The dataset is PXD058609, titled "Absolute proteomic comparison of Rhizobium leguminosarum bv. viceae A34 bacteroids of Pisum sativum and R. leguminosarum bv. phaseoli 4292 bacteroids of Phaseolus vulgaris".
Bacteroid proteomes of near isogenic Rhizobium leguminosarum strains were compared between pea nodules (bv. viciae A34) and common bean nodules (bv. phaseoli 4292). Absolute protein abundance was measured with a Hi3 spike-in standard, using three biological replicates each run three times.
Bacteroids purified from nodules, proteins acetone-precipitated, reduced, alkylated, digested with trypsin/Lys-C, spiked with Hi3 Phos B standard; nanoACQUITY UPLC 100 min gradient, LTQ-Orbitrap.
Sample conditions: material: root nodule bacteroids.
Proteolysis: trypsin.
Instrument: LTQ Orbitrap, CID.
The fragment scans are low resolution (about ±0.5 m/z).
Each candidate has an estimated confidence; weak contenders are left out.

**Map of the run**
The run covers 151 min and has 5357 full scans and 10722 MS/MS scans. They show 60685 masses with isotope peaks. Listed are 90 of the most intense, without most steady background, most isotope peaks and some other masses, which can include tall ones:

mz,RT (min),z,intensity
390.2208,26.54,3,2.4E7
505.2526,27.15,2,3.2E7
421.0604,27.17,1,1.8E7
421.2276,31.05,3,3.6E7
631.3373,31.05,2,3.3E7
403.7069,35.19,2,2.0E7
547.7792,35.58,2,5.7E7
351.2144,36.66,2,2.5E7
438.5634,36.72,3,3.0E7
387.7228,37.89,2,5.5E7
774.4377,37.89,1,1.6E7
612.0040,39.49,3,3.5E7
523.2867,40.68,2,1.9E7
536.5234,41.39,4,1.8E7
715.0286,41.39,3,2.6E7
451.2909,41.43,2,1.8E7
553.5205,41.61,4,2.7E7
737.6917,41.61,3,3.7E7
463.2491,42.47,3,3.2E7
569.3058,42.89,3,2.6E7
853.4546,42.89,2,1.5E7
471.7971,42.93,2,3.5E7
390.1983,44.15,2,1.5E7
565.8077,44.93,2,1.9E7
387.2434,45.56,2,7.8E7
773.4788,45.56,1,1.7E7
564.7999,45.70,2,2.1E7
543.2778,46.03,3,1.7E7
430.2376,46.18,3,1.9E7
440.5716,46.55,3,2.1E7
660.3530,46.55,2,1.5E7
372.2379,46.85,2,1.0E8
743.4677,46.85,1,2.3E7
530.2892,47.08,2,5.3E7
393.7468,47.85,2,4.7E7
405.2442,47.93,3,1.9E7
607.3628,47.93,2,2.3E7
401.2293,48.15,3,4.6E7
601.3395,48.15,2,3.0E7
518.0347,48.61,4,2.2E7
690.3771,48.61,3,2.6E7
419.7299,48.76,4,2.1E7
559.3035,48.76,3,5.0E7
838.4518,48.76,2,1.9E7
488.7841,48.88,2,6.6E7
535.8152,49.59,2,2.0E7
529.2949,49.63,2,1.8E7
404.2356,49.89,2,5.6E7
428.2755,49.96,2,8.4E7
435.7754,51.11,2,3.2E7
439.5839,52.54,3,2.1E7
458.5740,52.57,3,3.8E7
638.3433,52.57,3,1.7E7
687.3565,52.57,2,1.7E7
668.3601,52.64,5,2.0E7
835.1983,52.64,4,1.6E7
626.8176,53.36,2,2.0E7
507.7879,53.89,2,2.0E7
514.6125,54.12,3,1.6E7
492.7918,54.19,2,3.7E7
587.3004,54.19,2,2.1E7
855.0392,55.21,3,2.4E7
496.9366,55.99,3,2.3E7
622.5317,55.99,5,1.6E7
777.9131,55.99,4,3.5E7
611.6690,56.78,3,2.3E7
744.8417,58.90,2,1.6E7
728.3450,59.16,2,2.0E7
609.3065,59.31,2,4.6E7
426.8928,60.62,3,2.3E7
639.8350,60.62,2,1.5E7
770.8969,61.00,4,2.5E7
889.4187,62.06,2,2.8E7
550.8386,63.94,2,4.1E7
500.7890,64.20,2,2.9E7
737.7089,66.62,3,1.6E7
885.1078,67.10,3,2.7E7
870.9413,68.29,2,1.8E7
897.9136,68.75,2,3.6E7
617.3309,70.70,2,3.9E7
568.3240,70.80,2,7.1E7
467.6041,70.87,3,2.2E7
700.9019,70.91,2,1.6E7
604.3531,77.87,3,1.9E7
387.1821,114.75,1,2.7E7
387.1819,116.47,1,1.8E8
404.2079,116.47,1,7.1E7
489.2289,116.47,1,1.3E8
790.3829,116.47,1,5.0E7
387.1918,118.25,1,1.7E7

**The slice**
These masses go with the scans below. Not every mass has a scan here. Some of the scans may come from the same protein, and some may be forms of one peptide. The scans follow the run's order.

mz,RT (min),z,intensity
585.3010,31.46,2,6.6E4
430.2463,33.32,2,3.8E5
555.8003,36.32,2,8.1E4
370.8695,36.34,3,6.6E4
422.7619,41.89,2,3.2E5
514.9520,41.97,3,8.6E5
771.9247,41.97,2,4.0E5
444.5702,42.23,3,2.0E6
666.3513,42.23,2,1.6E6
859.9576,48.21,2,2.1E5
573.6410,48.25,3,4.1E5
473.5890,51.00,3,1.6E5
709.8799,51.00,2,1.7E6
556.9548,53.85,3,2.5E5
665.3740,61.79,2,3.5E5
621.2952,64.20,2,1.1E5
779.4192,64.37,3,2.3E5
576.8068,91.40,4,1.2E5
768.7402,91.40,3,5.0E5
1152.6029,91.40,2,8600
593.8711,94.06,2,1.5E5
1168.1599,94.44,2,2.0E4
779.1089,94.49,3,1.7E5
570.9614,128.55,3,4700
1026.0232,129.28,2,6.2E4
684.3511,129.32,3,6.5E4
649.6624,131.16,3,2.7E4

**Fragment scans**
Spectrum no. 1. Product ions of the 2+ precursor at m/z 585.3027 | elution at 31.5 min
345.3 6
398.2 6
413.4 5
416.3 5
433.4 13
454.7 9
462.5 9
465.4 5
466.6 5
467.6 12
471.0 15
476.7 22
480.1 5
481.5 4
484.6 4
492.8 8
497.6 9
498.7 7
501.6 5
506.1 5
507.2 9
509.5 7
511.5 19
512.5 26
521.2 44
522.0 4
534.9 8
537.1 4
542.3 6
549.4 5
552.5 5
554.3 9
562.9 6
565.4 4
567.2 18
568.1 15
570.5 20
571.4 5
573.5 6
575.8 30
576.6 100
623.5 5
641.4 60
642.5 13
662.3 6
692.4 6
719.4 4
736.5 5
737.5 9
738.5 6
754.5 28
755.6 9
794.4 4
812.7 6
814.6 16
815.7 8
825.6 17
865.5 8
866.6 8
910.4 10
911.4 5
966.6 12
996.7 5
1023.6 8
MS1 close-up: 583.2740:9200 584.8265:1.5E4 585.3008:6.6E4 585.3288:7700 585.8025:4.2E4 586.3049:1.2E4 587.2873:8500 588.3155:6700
Matched peaks: b4 345.3; b5-H2O 398.2; y9++ 413.4; y5 433.4; y10++ 471.0; b12++ 512.5; y12++ 534.9; y6 570.5; y6 isotope 571.4; p-H2O++ 576.6; y7-H2O 623.5; y7 641.4; y7 isotope 642.5; b8-H2O 719.4; y8-H2O 736.5; b8 737.5; y8 754.5; y8 isotope 755.6; b9 794.4; y9 825.6; b10 865.5; b11 966.6; b12 1023.6
Candidates, best first: {"TGADAIAHGATGK": "99%"}

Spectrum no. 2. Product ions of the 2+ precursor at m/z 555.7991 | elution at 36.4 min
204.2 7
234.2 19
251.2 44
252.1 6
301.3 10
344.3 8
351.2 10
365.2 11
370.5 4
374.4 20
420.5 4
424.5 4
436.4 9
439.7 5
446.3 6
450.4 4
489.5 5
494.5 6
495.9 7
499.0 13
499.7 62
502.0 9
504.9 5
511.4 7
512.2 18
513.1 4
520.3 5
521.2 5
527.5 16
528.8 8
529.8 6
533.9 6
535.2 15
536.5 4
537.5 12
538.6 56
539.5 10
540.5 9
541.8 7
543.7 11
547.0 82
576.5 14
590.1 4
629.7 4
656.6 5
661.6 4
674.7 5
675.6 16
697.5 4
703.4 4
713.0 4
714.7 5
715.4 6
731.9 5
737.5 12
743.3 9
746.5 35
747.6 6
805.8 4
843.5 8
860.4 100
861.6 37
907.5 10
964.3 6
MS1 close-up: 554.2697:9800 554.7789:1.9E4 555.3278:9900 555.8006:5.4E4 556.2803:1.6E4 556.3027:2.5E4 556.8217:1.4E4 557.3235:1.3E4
Matched peaks: y2 204.2; b2 251.2; b3 365.2; y4 374.4; b4 436.4; y10++ 499.7; b5 535.2; p-H2O++ 547.0; y6 576.5; y7 675.6; b7 737.5; y8 746.5; y8 isotope 747.6; y9-NH3 843.5; y9 860.4; y9 isotope 861.6; b9 907.5
Candidates, best first: {"IHNAVSDGLGK": "99%"}

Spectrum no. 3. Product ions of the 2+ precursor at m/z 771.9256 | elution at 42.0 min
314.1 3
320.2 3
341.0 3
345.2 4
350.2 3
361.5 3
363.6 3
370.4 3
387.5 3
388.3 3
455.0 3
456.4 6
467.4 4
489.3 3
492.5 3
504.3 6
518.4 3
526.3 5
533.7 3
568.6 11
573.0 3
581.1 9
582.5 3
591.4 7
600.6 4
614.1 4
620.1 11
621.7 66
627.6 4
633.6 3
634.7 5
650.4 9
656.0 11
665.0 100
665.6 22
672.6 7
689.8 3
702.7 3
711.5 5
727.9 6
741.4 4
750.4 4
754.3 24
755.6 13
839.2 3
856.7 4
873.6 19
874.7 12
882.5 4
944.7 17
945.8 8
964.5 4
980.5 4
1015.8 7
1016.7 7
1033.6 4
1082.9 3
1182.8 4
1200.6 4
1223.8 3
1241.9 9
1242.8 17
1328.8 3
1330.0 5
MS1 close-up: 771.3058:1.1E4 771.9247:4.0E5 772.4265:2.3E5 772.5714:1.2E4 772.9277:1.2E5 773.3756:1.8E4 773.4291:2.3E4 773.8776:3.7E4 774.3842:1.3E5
Matched peaks: y3 361.5; y12++ 621.7; y13-H2O++ 656.0; y13++ 665.0; y8-NH3 856.7; y8 873.6; y8 isotope 874.7; b9 882.5; y9 944.7; y9 isotope 945.8; y10 1015.8; b12 1182.8; y12-H2O 1223.8; y12 1241.9; y13 1328.8
Candidates, best first: {"TISPEAAPDKATTIK": "99%"}

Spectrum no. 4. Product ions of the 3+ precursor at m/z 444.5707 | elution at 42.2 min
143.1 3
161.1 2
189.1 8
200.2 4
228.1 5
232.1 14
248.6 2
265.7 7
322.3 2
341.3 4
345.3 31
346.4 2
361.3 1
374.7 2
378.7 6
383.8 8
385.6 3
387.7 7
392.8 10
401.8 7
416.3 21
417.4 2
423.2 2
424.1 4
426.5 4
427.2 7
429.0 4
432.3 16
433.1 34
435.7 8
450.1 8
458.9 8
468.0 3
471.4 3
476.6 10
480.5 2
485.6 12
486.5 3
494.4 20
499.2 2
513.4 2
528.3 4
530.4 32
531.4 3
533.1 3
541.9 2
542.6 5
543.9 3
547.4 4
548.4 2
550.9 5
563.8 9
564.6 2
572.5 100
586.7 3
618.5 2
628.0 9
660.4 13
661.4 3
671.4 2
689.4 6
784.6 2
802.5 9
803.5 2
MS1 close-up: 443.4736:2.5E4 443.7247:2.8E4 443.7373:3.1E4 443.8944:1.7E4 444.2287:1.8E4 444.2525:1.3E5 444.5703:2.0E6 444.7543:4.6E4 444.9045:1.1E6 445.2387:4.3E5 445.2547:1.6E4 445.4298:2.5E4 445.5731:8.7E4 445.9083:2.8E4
Matched peaks: a2 161.1; b2 189.1; y2 232.1; y5++ 265.7; y6++ 322.3; y3 345.3; b8-H2O++ 392.8; b8++ 401.8; y4 416.3; y4 isotope 417.4; b9++ 458.9; b10++ 494.4; y5 530.4; y5 isotope 531.4; y10++ 543.9; b11++ 550.9; y11-NH3++ or y11-H2O++ 563.8; y11++ 572.5; b7 689.4; b8 802.5; b8 isotope 803.5
Candidates, best first: {"STGDKEALNAIGR": "99%"}

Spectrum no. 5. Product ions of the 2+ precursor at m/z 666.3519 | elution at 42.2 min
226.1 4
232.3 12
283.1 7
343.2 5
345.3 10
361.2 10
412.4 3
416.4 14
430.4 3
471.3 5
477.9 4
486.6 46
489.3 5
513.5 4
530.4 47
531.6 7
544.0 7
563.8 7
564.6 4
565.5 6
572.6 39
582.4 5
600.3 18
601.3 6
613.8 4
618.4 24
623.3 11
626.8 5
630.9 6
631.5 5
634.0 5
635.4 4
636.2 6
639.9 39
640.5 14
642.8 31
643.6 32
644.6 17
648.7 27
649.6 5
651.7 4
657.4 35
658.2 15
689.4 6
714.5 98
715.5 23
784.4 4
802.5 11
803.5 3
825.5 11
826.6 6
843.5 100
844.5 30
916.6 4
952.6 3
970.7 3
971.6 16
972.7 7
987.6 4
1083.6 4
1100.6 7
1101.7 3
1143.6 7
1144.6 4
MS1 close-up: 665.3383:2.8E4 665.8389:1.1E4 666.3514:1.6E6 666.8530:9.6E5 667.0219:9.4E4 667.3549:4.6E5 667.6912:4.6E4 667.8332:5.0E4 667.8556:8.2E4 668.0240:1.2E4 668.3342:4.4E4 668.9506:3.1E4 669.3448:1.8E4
Same neutral mass as scan 4, in a different charge state and at about the same time. The peaks in common include scan 4's b7, b8, y2, y3, y4, y5, y10++ and y11++.
Matched peaks: y2 232.3; b4-H2O 343.2; y3 345.3; b4 361.2; y4 416.4; b5-H2O 471.3; y9++ 486.6; b5 489.3; y5 530.4; y5 isotope 531.6; y10++ 544.0; y11++ 572.6; b6-H2O 600.3; b6 618.4; y12++ 623.3; y6 643.6; y6 isotope 644.6; p-H2O++ 657.4; b7 689.4; y7 714.5; y7 isotope 715.5; b8-H2O 784.4; b8 802.5; b8 isotope 803.5; y8-H2O 825.5; y8 843.5; y8 isotope 844.5; b9 916.6; y9 971.6; y9 isotope 972.7; b10 987.6; b11-NH3 1083.6; b11 1100.6; b11 isotope 1101.7; y11 1143.6; y11 isotope 1144.6
Candidates, best first: {"STGDKEALNAIGR": "99%"}

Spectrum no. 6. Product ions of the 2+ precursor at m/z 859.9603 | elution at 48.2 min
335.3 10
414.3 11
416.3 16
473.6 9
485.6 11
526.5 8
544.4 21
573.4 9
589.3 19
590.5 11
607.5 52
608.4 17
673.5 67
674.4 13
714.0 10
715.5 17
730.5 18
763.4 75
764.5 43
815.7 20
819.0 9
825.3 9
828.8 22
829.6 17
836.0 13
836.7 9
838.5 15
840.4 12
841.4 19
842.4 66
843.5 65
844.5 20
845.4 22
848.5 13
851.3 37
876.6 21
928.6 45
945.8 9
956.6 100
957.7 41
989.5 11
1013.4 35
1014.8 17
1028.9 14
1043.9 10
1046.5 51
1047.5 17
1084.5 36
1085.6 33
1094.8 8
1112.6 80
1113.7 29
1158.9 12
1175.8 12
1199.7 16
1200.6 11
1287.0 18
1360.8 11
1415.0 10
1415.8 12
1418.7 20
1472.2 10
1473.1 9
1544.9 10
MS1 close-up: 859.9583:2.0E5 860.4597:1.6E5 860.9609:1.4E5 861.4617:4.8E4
Matched peaks: y4-NH3 416.3; b6 544.4; y6-H2O 589.3; y6 607.5; y6 isotope 608.4; b7 673.5; b7 isotope 674.4; b8 730.5; y8 763.4; y8 isotope 764.5; p-H2O++ 851.3; y9 876.6; b10 956.6; b10 isotope 957.7; y10 989.5; b11 1013.4; y11 1046.5; y11 isotope 1047.5; b12-H2O 1094.8; b12 1112.6; b12 isotope 1113.7; y12 1175.8; b13 1199.7; b13 isotope 1200.6; y15 1418.7
Candidates, best first: {"SGRTAAEGLIGVSSQGTK": "99%"}

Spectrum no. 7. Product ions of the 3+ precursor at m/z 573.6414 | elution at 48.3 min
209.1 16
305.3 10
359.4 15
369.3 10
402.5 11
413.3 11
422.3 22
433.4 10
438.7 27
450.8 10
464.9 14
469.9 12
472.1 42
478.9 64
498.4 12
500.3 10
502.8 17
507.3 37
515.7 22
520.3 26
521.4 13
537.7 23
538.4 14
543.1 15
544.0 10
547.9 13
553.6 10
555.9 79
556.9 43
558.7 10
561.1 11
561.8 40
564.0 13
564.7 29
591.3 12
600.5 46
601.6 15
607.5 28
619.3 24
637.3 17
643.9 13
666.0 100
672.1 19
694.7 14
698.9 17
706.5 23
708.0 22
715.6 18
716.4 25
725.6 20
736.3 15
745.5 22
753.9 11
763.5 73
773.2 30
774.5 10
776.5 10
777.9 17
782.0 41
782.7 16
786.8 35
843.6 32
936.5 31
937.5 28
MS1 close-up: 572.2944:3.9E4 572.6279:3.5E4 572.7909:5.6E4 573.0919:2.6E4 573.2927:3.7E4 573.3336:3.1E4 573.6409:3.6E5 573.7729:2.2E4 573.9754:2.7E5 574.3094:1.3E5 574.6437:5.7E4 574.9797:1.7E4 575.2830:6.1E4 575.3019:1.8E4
Matched peaks: y3 305.3; b9++ 422.3; y4 433.4; b10++ 478.9; b11++ 507.3; y5 520.3; b13++ 600.5; y6 607.5; b14++ 643.9; y7 706.5; b15++ 708.0; y8-H2O 745.5; y8 763.5; b17++ 786.8; b9 843.6
Candidates, best first: {"SGRTAAEGLIGVSSQGTK": "99%"}

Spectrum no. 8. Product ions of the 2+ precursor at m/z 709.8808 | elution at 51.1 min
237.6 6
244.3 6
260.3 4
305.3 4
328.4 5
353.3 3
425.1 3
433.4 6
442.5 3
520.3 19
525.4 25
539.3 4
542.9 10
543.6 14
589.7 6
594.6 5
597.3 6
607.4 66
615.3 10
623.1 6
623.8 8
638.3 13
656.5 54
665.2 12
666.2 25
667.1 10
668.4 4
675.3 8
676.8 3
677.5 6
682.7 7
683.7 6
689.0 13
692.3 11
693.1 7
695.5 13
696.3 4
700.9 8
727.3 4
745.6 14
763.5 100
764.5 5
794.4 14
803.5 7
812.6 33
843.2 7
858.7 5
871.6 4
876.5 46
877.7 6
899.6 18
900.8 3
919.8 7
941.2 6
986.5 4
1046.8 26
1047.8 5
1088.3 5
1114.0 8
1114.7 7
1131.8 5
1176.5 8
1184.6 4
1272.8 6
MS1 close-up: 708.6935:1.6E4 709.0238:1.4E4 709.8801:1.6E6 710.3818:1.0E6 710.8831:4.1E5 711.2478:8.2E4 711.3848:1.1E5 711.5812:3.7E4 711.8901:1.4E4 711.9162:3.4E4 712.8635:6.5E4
Compared with scan 7, this peptide measures about 300.16 Da lighter. The peaks in common include scan 7's y3, y4, y5, y6 and y8.
Matched peaks: b3 244.3; y3 305.3; y4 433.4; y5 520.3; b6-H2O 525.4; y6 607.4; b7-H2O 638.3; b7 656.5; b8-H2O 695.5; y8 763.5; y8 isotope 764.5; b9-H2O 794.4; b9 812.6; y9-H2O 858.7; a10 871.6; y9 876.5; y9 isotope 877.7; b10 899.6; b10 isotope 900.8; b11 986.5; y11 1046.8; y11 isotope 1047.8; b12 1114.7; b14 1272.8
Candidates, best first: {"TAAEGLIGVSSQGTK": "99%"}

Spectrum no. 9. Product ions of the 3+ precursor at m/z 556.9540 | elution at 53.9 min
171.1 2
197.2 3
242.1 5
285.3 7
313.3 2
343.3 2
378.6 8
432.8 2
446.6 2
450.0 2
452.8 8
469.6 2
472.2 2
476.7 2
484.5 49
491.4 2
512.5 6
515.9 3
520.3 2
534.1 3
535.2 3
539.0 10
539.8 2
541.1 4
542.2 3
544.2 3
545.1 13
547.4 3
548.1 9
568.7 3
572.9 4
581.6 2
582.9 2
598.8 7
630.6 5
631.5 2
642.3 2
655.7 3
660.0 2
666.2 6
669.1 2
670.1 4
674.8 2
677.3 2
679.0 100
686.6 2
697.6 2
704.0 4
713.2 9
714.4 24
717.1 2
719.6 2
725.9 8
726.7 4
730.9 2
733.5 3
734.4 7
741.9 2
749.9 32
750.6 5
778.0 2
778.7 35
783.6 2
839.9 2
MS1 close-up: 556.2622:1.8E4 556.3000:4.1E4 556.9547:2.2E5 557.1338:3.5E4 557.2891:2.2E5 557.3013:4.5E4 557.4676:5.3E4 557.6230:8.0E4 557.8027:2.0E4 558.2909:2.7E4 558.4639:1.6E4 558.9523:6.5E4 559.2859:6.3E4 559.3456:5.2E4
Matched peaks: b3 242.1; b4 313.3; y13+++ 452.8; y11++ 572.9; y13++ 679.0; y14++ 714.4; y15++ 749.9; y16++ 778.7
Candidates, best first: {"IGAAPDTFLGGGHQTAR": "99%"}

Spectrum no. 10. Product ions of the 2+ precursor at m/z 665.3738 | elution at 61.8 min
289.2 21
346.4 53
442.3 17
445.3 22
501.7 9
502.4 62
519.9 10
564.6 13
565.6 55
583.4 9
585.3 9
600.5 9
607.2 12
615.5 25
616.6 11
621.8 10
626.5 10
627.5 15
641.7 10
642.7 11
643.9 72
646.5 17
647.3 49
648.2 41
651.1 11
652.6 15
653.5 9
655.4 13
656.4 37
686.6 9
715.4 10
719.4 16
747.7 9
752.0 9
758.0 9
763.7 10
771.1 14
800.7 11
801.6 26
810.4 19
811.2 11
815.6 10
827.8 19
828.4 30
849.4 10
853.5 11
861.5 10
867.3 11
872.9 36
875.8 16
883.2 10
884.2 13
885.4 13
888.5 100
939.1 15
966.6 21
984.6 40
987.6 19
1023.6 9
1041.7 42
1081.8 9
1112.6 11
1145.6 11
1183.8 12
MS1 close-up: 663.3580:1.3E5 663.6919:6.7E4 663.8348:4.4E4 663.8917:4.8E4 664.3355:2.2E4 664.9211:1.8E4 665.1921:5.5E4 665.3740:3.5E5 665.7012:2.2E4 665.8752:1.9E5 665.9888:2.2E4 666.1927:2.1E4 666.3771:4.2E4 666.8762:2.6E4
Matched peaks: y3 289.2; y4 346.4; b5 442.3; y5 445.3; y6 502.4; y7 615.5; y7 isotope 616.6; p-H2O++ 656.4; y8 686.6; b8 715.4; y9 801.6; b9 828.4; y10 888.5; b11-H2O 966.6; b11 984.6; y11 987.6; b12-H2O 1023.6; b12 1041.7; b13 1112.6; y13 1145.6; b14 1183.8
Candidates, best first: {"ALSAVSDALGVGAAK": "99%"}

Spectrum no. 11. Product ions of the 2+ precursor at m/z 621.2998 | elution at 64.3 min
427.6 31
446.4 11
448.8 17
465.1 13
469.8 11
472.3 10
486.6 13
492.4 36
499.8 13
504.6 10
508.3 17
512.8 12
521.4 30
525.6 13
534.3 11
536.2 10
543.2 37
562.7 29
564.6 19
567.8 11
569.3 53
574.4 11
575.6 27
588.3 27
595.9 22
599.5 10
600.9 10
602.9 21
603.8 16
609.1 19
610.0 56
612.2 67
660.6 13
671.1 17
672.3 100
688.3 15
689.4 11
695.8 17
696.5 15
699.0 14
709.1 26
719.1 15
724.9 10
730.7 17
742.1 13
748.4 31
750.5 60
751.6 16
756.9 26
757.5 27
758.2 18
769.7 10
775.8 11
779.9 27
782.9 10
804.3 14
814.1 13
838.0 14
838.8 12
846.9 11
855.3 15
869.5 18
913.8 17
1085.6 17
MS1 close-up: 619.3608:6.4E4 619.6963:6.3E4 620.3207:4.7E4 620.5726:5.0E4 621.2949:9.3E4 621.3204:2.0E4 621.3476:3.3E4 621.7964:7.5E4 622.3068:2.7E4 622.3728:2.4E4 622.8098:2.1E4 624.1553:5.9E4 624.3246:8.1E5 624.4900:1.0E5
Matched peaks: nothing assigned
Candidates, best first: unassigned

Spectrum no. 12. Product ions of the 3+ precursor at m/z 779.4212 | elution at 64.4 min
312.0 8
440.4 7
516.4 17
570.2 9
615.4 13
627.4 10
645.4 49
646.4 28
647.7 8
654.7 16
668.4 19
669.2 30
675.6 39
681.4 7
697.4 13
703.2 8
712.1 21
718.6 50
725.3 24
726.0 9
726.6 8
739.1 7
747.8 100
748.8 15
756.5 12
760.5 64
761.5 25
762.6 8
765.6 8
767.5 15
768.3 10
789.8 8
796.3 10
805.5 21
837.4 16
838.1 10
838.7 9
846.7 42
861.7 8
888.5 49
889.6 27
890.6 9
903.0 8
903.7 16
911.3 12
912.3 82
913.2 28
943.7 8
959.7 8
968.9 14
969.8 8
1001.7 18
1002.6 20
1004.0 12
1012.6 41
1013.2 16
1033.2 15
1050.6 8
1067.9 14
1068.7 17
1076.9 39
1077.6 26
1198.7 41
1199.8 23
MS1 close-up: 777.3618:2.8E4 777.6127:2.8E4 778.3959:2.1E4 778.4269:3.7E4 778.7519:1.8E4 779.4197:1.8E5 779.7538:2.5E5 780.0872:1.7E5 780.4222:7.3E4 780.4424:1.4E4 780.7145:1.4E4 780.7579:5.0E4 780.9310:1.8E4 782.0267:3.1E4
Matched peaks: y4 516.4; b6 615.4; y5-H2O 627.4; y5 645.4; b13++ 668.4; y13++ 747.8; y6 760.5; y6 isotope 761.5; b16++ 846.7; y15++ 861.7; y7 888.5; y7 isotope 889.6; b17++ 911.3; y16++ 912.3; y17-H2O++ 959.7; y17++ 968.9; y8 1001.7; b19++ 1033.2; y19++ 1076.9; b12 1198.7; b12 isotope 1199.8
Candidates, best first: {"AIESITLDRGAAHLKDEIMPR": "50%", "AIESLTLDRGAAHLKDEIMPR": "50%"}
I/L variants: identical fragment masses.

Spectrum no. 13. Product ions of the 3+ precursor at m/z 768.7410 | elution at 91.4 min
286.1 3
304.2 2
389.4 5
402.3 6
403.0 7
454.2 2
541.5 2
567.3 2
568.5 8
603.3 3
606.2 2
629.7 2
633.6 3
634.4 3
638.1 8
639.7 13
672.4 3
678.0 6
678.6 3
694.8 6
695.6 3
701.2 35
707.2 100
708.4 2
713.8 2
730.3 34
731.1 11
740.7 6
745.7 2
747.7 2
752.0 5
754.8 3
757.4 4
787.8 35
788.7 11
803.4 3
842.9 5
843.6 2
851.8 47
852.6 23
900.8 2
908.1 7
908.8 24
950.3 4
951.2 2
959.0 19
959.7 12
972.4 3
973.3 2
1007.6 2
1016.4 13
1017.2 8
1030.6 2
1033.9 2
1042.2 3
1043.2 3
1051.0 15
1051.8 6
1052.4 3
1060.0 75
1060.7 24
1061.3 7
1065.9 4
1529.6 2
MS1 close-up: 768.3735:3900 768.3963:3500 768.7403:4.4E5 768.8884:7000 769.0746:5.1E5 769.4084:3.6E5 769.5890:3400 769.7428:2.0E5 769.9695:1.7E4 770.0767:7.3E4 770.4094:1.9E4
Matched peaks: b4 389.4; b6 603.3; y11++ 638.1; y17+++ 639.7; y5-NH3 672.4; y13++ 730.3; y14++ 787.8; y6 803.4; y15++ 851.8; y16++ 908.1; y17++ 959.0; y8-NH3 972.4; y8-NH3 isotope 973.3; y18++ 1016.4; b10 1030.6; y19-H2O++ or y19-NH3++ 1051.0; y19++ 1060.0
Candidates, best first: {"SVSDTIKDAIATIGENMNLRR": "99%"}

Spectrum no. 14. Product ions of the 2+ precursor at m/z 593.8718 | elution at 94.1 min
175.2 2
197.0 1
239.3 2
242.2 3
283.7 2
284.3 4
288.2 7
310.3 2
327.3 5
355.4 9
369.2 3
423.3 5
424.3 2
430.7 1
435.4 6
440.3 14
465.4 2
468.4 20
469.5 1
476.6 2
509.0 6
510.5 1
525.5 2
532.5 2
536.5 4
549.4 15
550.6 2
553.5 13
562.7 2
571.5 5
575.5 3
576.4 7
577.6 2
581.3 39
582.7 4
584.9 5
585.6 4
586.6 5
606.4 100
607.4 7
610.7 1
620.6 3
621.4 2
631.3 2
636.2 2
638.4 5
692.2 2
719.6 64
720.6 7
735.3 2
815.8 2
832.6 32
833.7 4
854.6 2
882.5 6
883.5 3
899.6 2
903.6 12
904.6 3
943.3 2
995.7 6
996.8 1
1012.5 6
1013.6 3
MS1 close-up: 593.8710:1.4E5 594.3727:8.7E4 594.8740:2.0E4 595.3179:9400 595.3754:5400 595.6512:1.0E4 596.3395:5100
Matched peaks: y1 175.2; b3 284.3; y2 288.2; a4 327.3; b4 355.4; y3 435.4; a5 440.3; b5 468.4; b5 isotope 469.5; y9++ 509.0; y4 549.4; y4 isotope 550.6; a6 553.5; b6 581.3; y5 606.4; y5 isotope 607.4; b7-H2O 620.6; b7 638.4; y6 719.6; y6 isotope 720.6; y7 832.6; y7 isotope 833.7; b9-NH3 882.5; b9-NH3 isotope 883.5; b9 899.6; y8 903.6; y8 isotope 904.6; b10-NH3 995.7; b10-NH3 isotope 996.8
Candidates, best first: {"LGLALIGNFLR": "99%"}

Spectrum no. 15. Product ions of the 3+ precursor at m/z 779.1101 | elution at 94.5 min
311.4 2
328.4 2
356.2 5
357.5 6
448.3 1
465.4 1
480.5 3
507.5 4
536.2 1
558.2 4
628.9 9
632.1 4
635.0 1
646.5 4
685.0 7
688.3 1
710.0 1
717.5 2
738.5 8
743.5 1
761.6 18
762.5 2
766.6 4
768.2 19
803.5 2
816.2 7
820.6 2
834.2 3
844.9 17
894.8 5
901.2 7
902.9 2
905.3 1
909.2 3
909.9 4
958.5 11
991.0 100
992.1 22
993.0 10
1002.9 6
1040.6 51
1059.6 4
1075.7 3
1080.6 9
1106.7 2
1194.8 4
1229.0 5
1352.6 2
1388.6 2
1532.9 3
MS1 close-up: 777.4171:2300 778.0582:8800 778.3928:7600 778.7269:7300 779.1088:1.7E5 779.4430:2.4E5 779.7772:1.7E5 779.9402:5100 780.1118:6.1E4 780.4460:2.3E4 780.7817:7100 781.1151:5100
Matched peaks: b4 356.2; y6++ 357.5; y13++ 685.0; y20+++ 717.5; y15++ 816.2; y16++ 844.9; y17++ 909.2; y18++ 991.0; y19++ 1040.6; y20++ 1075.7; b10 1080.6
Candidates, best first: {"ANAVYEGVYLLGTSIARPLISK": "90%"}

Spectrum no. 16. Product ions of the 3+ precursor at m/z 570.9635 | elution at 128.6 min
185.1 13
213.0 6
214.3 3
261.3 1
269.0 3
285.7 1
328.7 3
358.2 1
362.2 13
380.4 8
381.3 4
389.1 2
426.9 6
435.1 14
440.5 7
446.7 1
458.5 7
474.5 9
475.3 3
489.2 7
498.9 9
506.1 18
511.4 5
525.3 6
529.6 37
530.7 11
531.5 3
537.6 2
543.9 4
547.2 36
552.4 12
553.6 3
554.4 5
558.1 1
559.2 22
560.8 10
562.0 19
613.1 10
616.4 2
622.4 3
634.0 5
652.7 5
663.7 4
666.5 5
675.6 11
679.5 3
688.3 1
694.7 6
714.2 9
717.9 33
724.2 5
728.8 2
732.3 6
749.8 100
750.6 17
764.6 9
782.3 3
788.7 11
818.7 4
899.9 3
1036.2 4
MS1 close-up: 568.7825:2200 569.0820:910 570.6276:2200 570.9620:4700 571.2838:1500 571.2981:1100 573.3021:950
Matched peaks: nothing assigned
Candidates, best first: not identified

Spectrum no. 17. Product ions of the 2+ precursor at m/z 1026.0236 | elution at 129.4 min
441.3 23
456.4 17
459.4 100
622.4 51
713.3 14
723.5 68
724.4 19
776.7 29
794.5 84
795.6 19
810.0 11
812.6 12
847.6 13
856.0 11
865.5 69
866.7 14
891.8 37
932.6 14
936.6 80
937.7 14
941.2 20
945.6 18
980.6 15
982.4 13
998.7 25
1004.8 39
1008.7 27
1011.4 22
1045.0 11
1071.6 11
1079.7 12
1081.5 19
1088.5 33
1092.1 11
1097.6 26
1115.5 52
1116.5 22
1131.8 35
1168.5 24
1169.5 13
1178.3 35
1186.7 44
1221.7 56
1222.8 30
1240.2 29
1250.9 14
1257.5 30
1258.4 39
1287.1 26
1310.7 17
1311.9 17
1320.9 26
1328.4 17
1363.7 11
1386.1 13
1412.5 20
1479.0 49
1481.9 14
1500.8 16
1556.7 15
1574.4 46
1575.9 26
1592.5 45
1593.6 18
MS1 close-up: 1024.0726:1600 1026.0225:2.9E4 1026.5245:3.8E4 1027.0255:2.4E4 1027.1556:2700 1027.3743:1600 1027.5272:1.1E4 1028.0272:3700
Matched peaks: y5-H2O or b5-NH3 441.3; y5 459.4; y6 622.4; y7 723.5; y7 isotope 724.4; y8 794.5; y8 isotope 795.6; y9-H2O 847.6; y9 865.5; y9 isotope 866.7; y19++ 891.8; y10 936.6; y10 isotope 937.7; y20++ 941.2; b10 945.6; b12-H2O 1097.6; b12 1115.5; b12 isotope 1116.5; b13 1186.7; y13 1221.7; y13 isotope 1222.8; b15-H2O 1310.7; b15-H2O isotope 1311.9; y16 1479.0; y17-H2O 1575.9
Candidates, best first: {"VAVSTDGTVDAVAAATYPASGK": "99%"}

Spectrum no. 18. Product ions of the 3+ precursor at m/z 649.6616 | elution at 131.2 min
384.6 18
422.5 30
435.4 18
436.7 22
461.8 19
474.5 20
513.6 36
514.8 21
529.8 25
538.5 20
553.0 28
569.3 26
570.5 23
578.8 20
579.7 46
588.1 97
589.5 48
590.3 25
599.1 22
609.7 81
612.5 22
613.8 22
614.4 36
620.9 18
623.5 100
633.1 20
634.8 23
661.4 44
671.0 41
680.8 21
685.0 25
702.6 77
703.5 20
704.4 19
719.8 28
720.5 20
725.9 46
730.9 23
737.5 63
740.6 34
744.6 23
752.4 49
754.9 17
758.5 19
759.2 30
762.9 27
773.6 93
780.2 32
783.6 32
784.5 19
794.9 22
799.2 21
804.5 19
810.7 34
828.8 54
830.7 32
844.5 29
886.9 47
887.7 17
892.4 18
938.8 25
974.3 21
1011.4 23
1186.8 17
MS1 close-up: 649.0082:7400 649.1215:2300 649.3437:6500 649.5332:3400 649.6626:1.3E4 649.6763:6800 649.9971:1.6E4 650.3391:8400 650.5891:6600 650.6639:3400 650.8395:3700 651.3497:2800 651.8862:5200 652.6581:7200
Matched peaks: b9++ 422.5; y3 474.5; b5 513.6; b12++ 588.1; y4 589.5; y4 isotope 590.3; b6 614.4; b13++ 623.5; y5 702.6; y5 isotope 703.5; b15++ 737.5; y6 773.6; b16++ 830.7; y7 844.5; b17++ 886.9
Candidates, best first: {"KALAETGGDMEAAIDWLR": "99%"}

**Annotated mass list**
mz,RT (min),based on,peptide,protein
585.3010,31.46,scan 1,TGADAIAHGATGK,argG
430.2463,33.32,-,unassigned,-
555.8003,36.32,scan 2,IHNAVSDGLGK,tsf
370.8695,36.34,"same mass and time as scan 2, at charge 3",IHNAVSDGLGK,tsf
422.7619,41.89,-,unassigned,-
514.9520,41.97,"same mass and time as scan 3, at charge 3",TISPEAAPDKATTIK,argG
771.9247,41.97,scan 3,TISPEAAPDKATTIK,argG
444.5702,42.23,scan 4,STGDKEALNAIGR,tsf
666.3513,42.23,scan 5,STGDKEALNAIGR,tsf
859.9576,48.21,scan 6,SGRTAAEGLIGVSSQGTK,tsf
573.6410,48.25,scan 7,SGRTAAEGLIGVSSQGTK,tsf
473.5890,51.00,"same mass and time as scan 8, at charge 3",TAAEGLIGVSSQGTK,tsf
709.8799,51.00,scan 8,TAAEGLIGVSSQGTK,tsf
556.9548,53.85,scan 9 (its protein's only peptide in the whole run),IGAAPDTFLGGGHQTAR,Oxidoreductase (A0A2K9Z212) (rests on one peptide)
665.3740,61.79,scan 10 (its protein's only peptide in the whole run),ALSAVSDALGVGAAK,Flagellin (A0A154IHN3) (rests on one peptide)
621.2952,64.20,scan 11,unassigned,-
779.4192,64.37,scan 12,AIESITLDRGAAHLKDEIMPR (I or L uncertain),argG
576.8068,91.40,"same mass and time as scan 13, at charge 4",SVSDTIKDAIATIGENMNLRR,tsf
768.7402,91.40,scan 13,SVSDTIKDAIATIGENMNLRR,tsf
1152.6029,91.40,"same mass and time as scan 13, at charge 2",SVSDTIKDAIATIGENMNLRR,tsf
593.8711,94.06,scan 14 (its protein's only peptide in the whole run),LGLALIGNFLR,hisH (rests on one peptide)
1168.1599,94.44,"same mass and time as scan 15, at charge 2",ANAVYEGVYLLGTSIARPLISK,argG
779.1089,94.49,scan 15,ANAVYEGVYLLGTSIARPLISK,argG
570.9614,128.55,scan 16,unassigned,-
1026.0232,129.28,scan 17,VAVSTDGTVDAVAAATYPASGK,a variant or close relative of tsf
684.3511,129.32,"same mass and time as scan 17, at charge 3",VAVSTDGTVDAVAAATYPASGK,a variant or close relative of tsf
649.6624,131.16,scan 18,KALAETGGDMEAAIDWLR,tsf

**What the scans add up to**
- Scans 1, 3, 12 and 15: 4 peptides of Argininosuccinate synthase (argG, A0A6P0DI84). These scans cover residues 83-104, 113-125, 212-226 and 293-313 of its 407 residues.
- Scans 2, 4, 5, 6, 7, 8, 13, 17 and 18: 7 peptides of Elongation factor Ts (tsf, B5ZN84) or of its close relatives.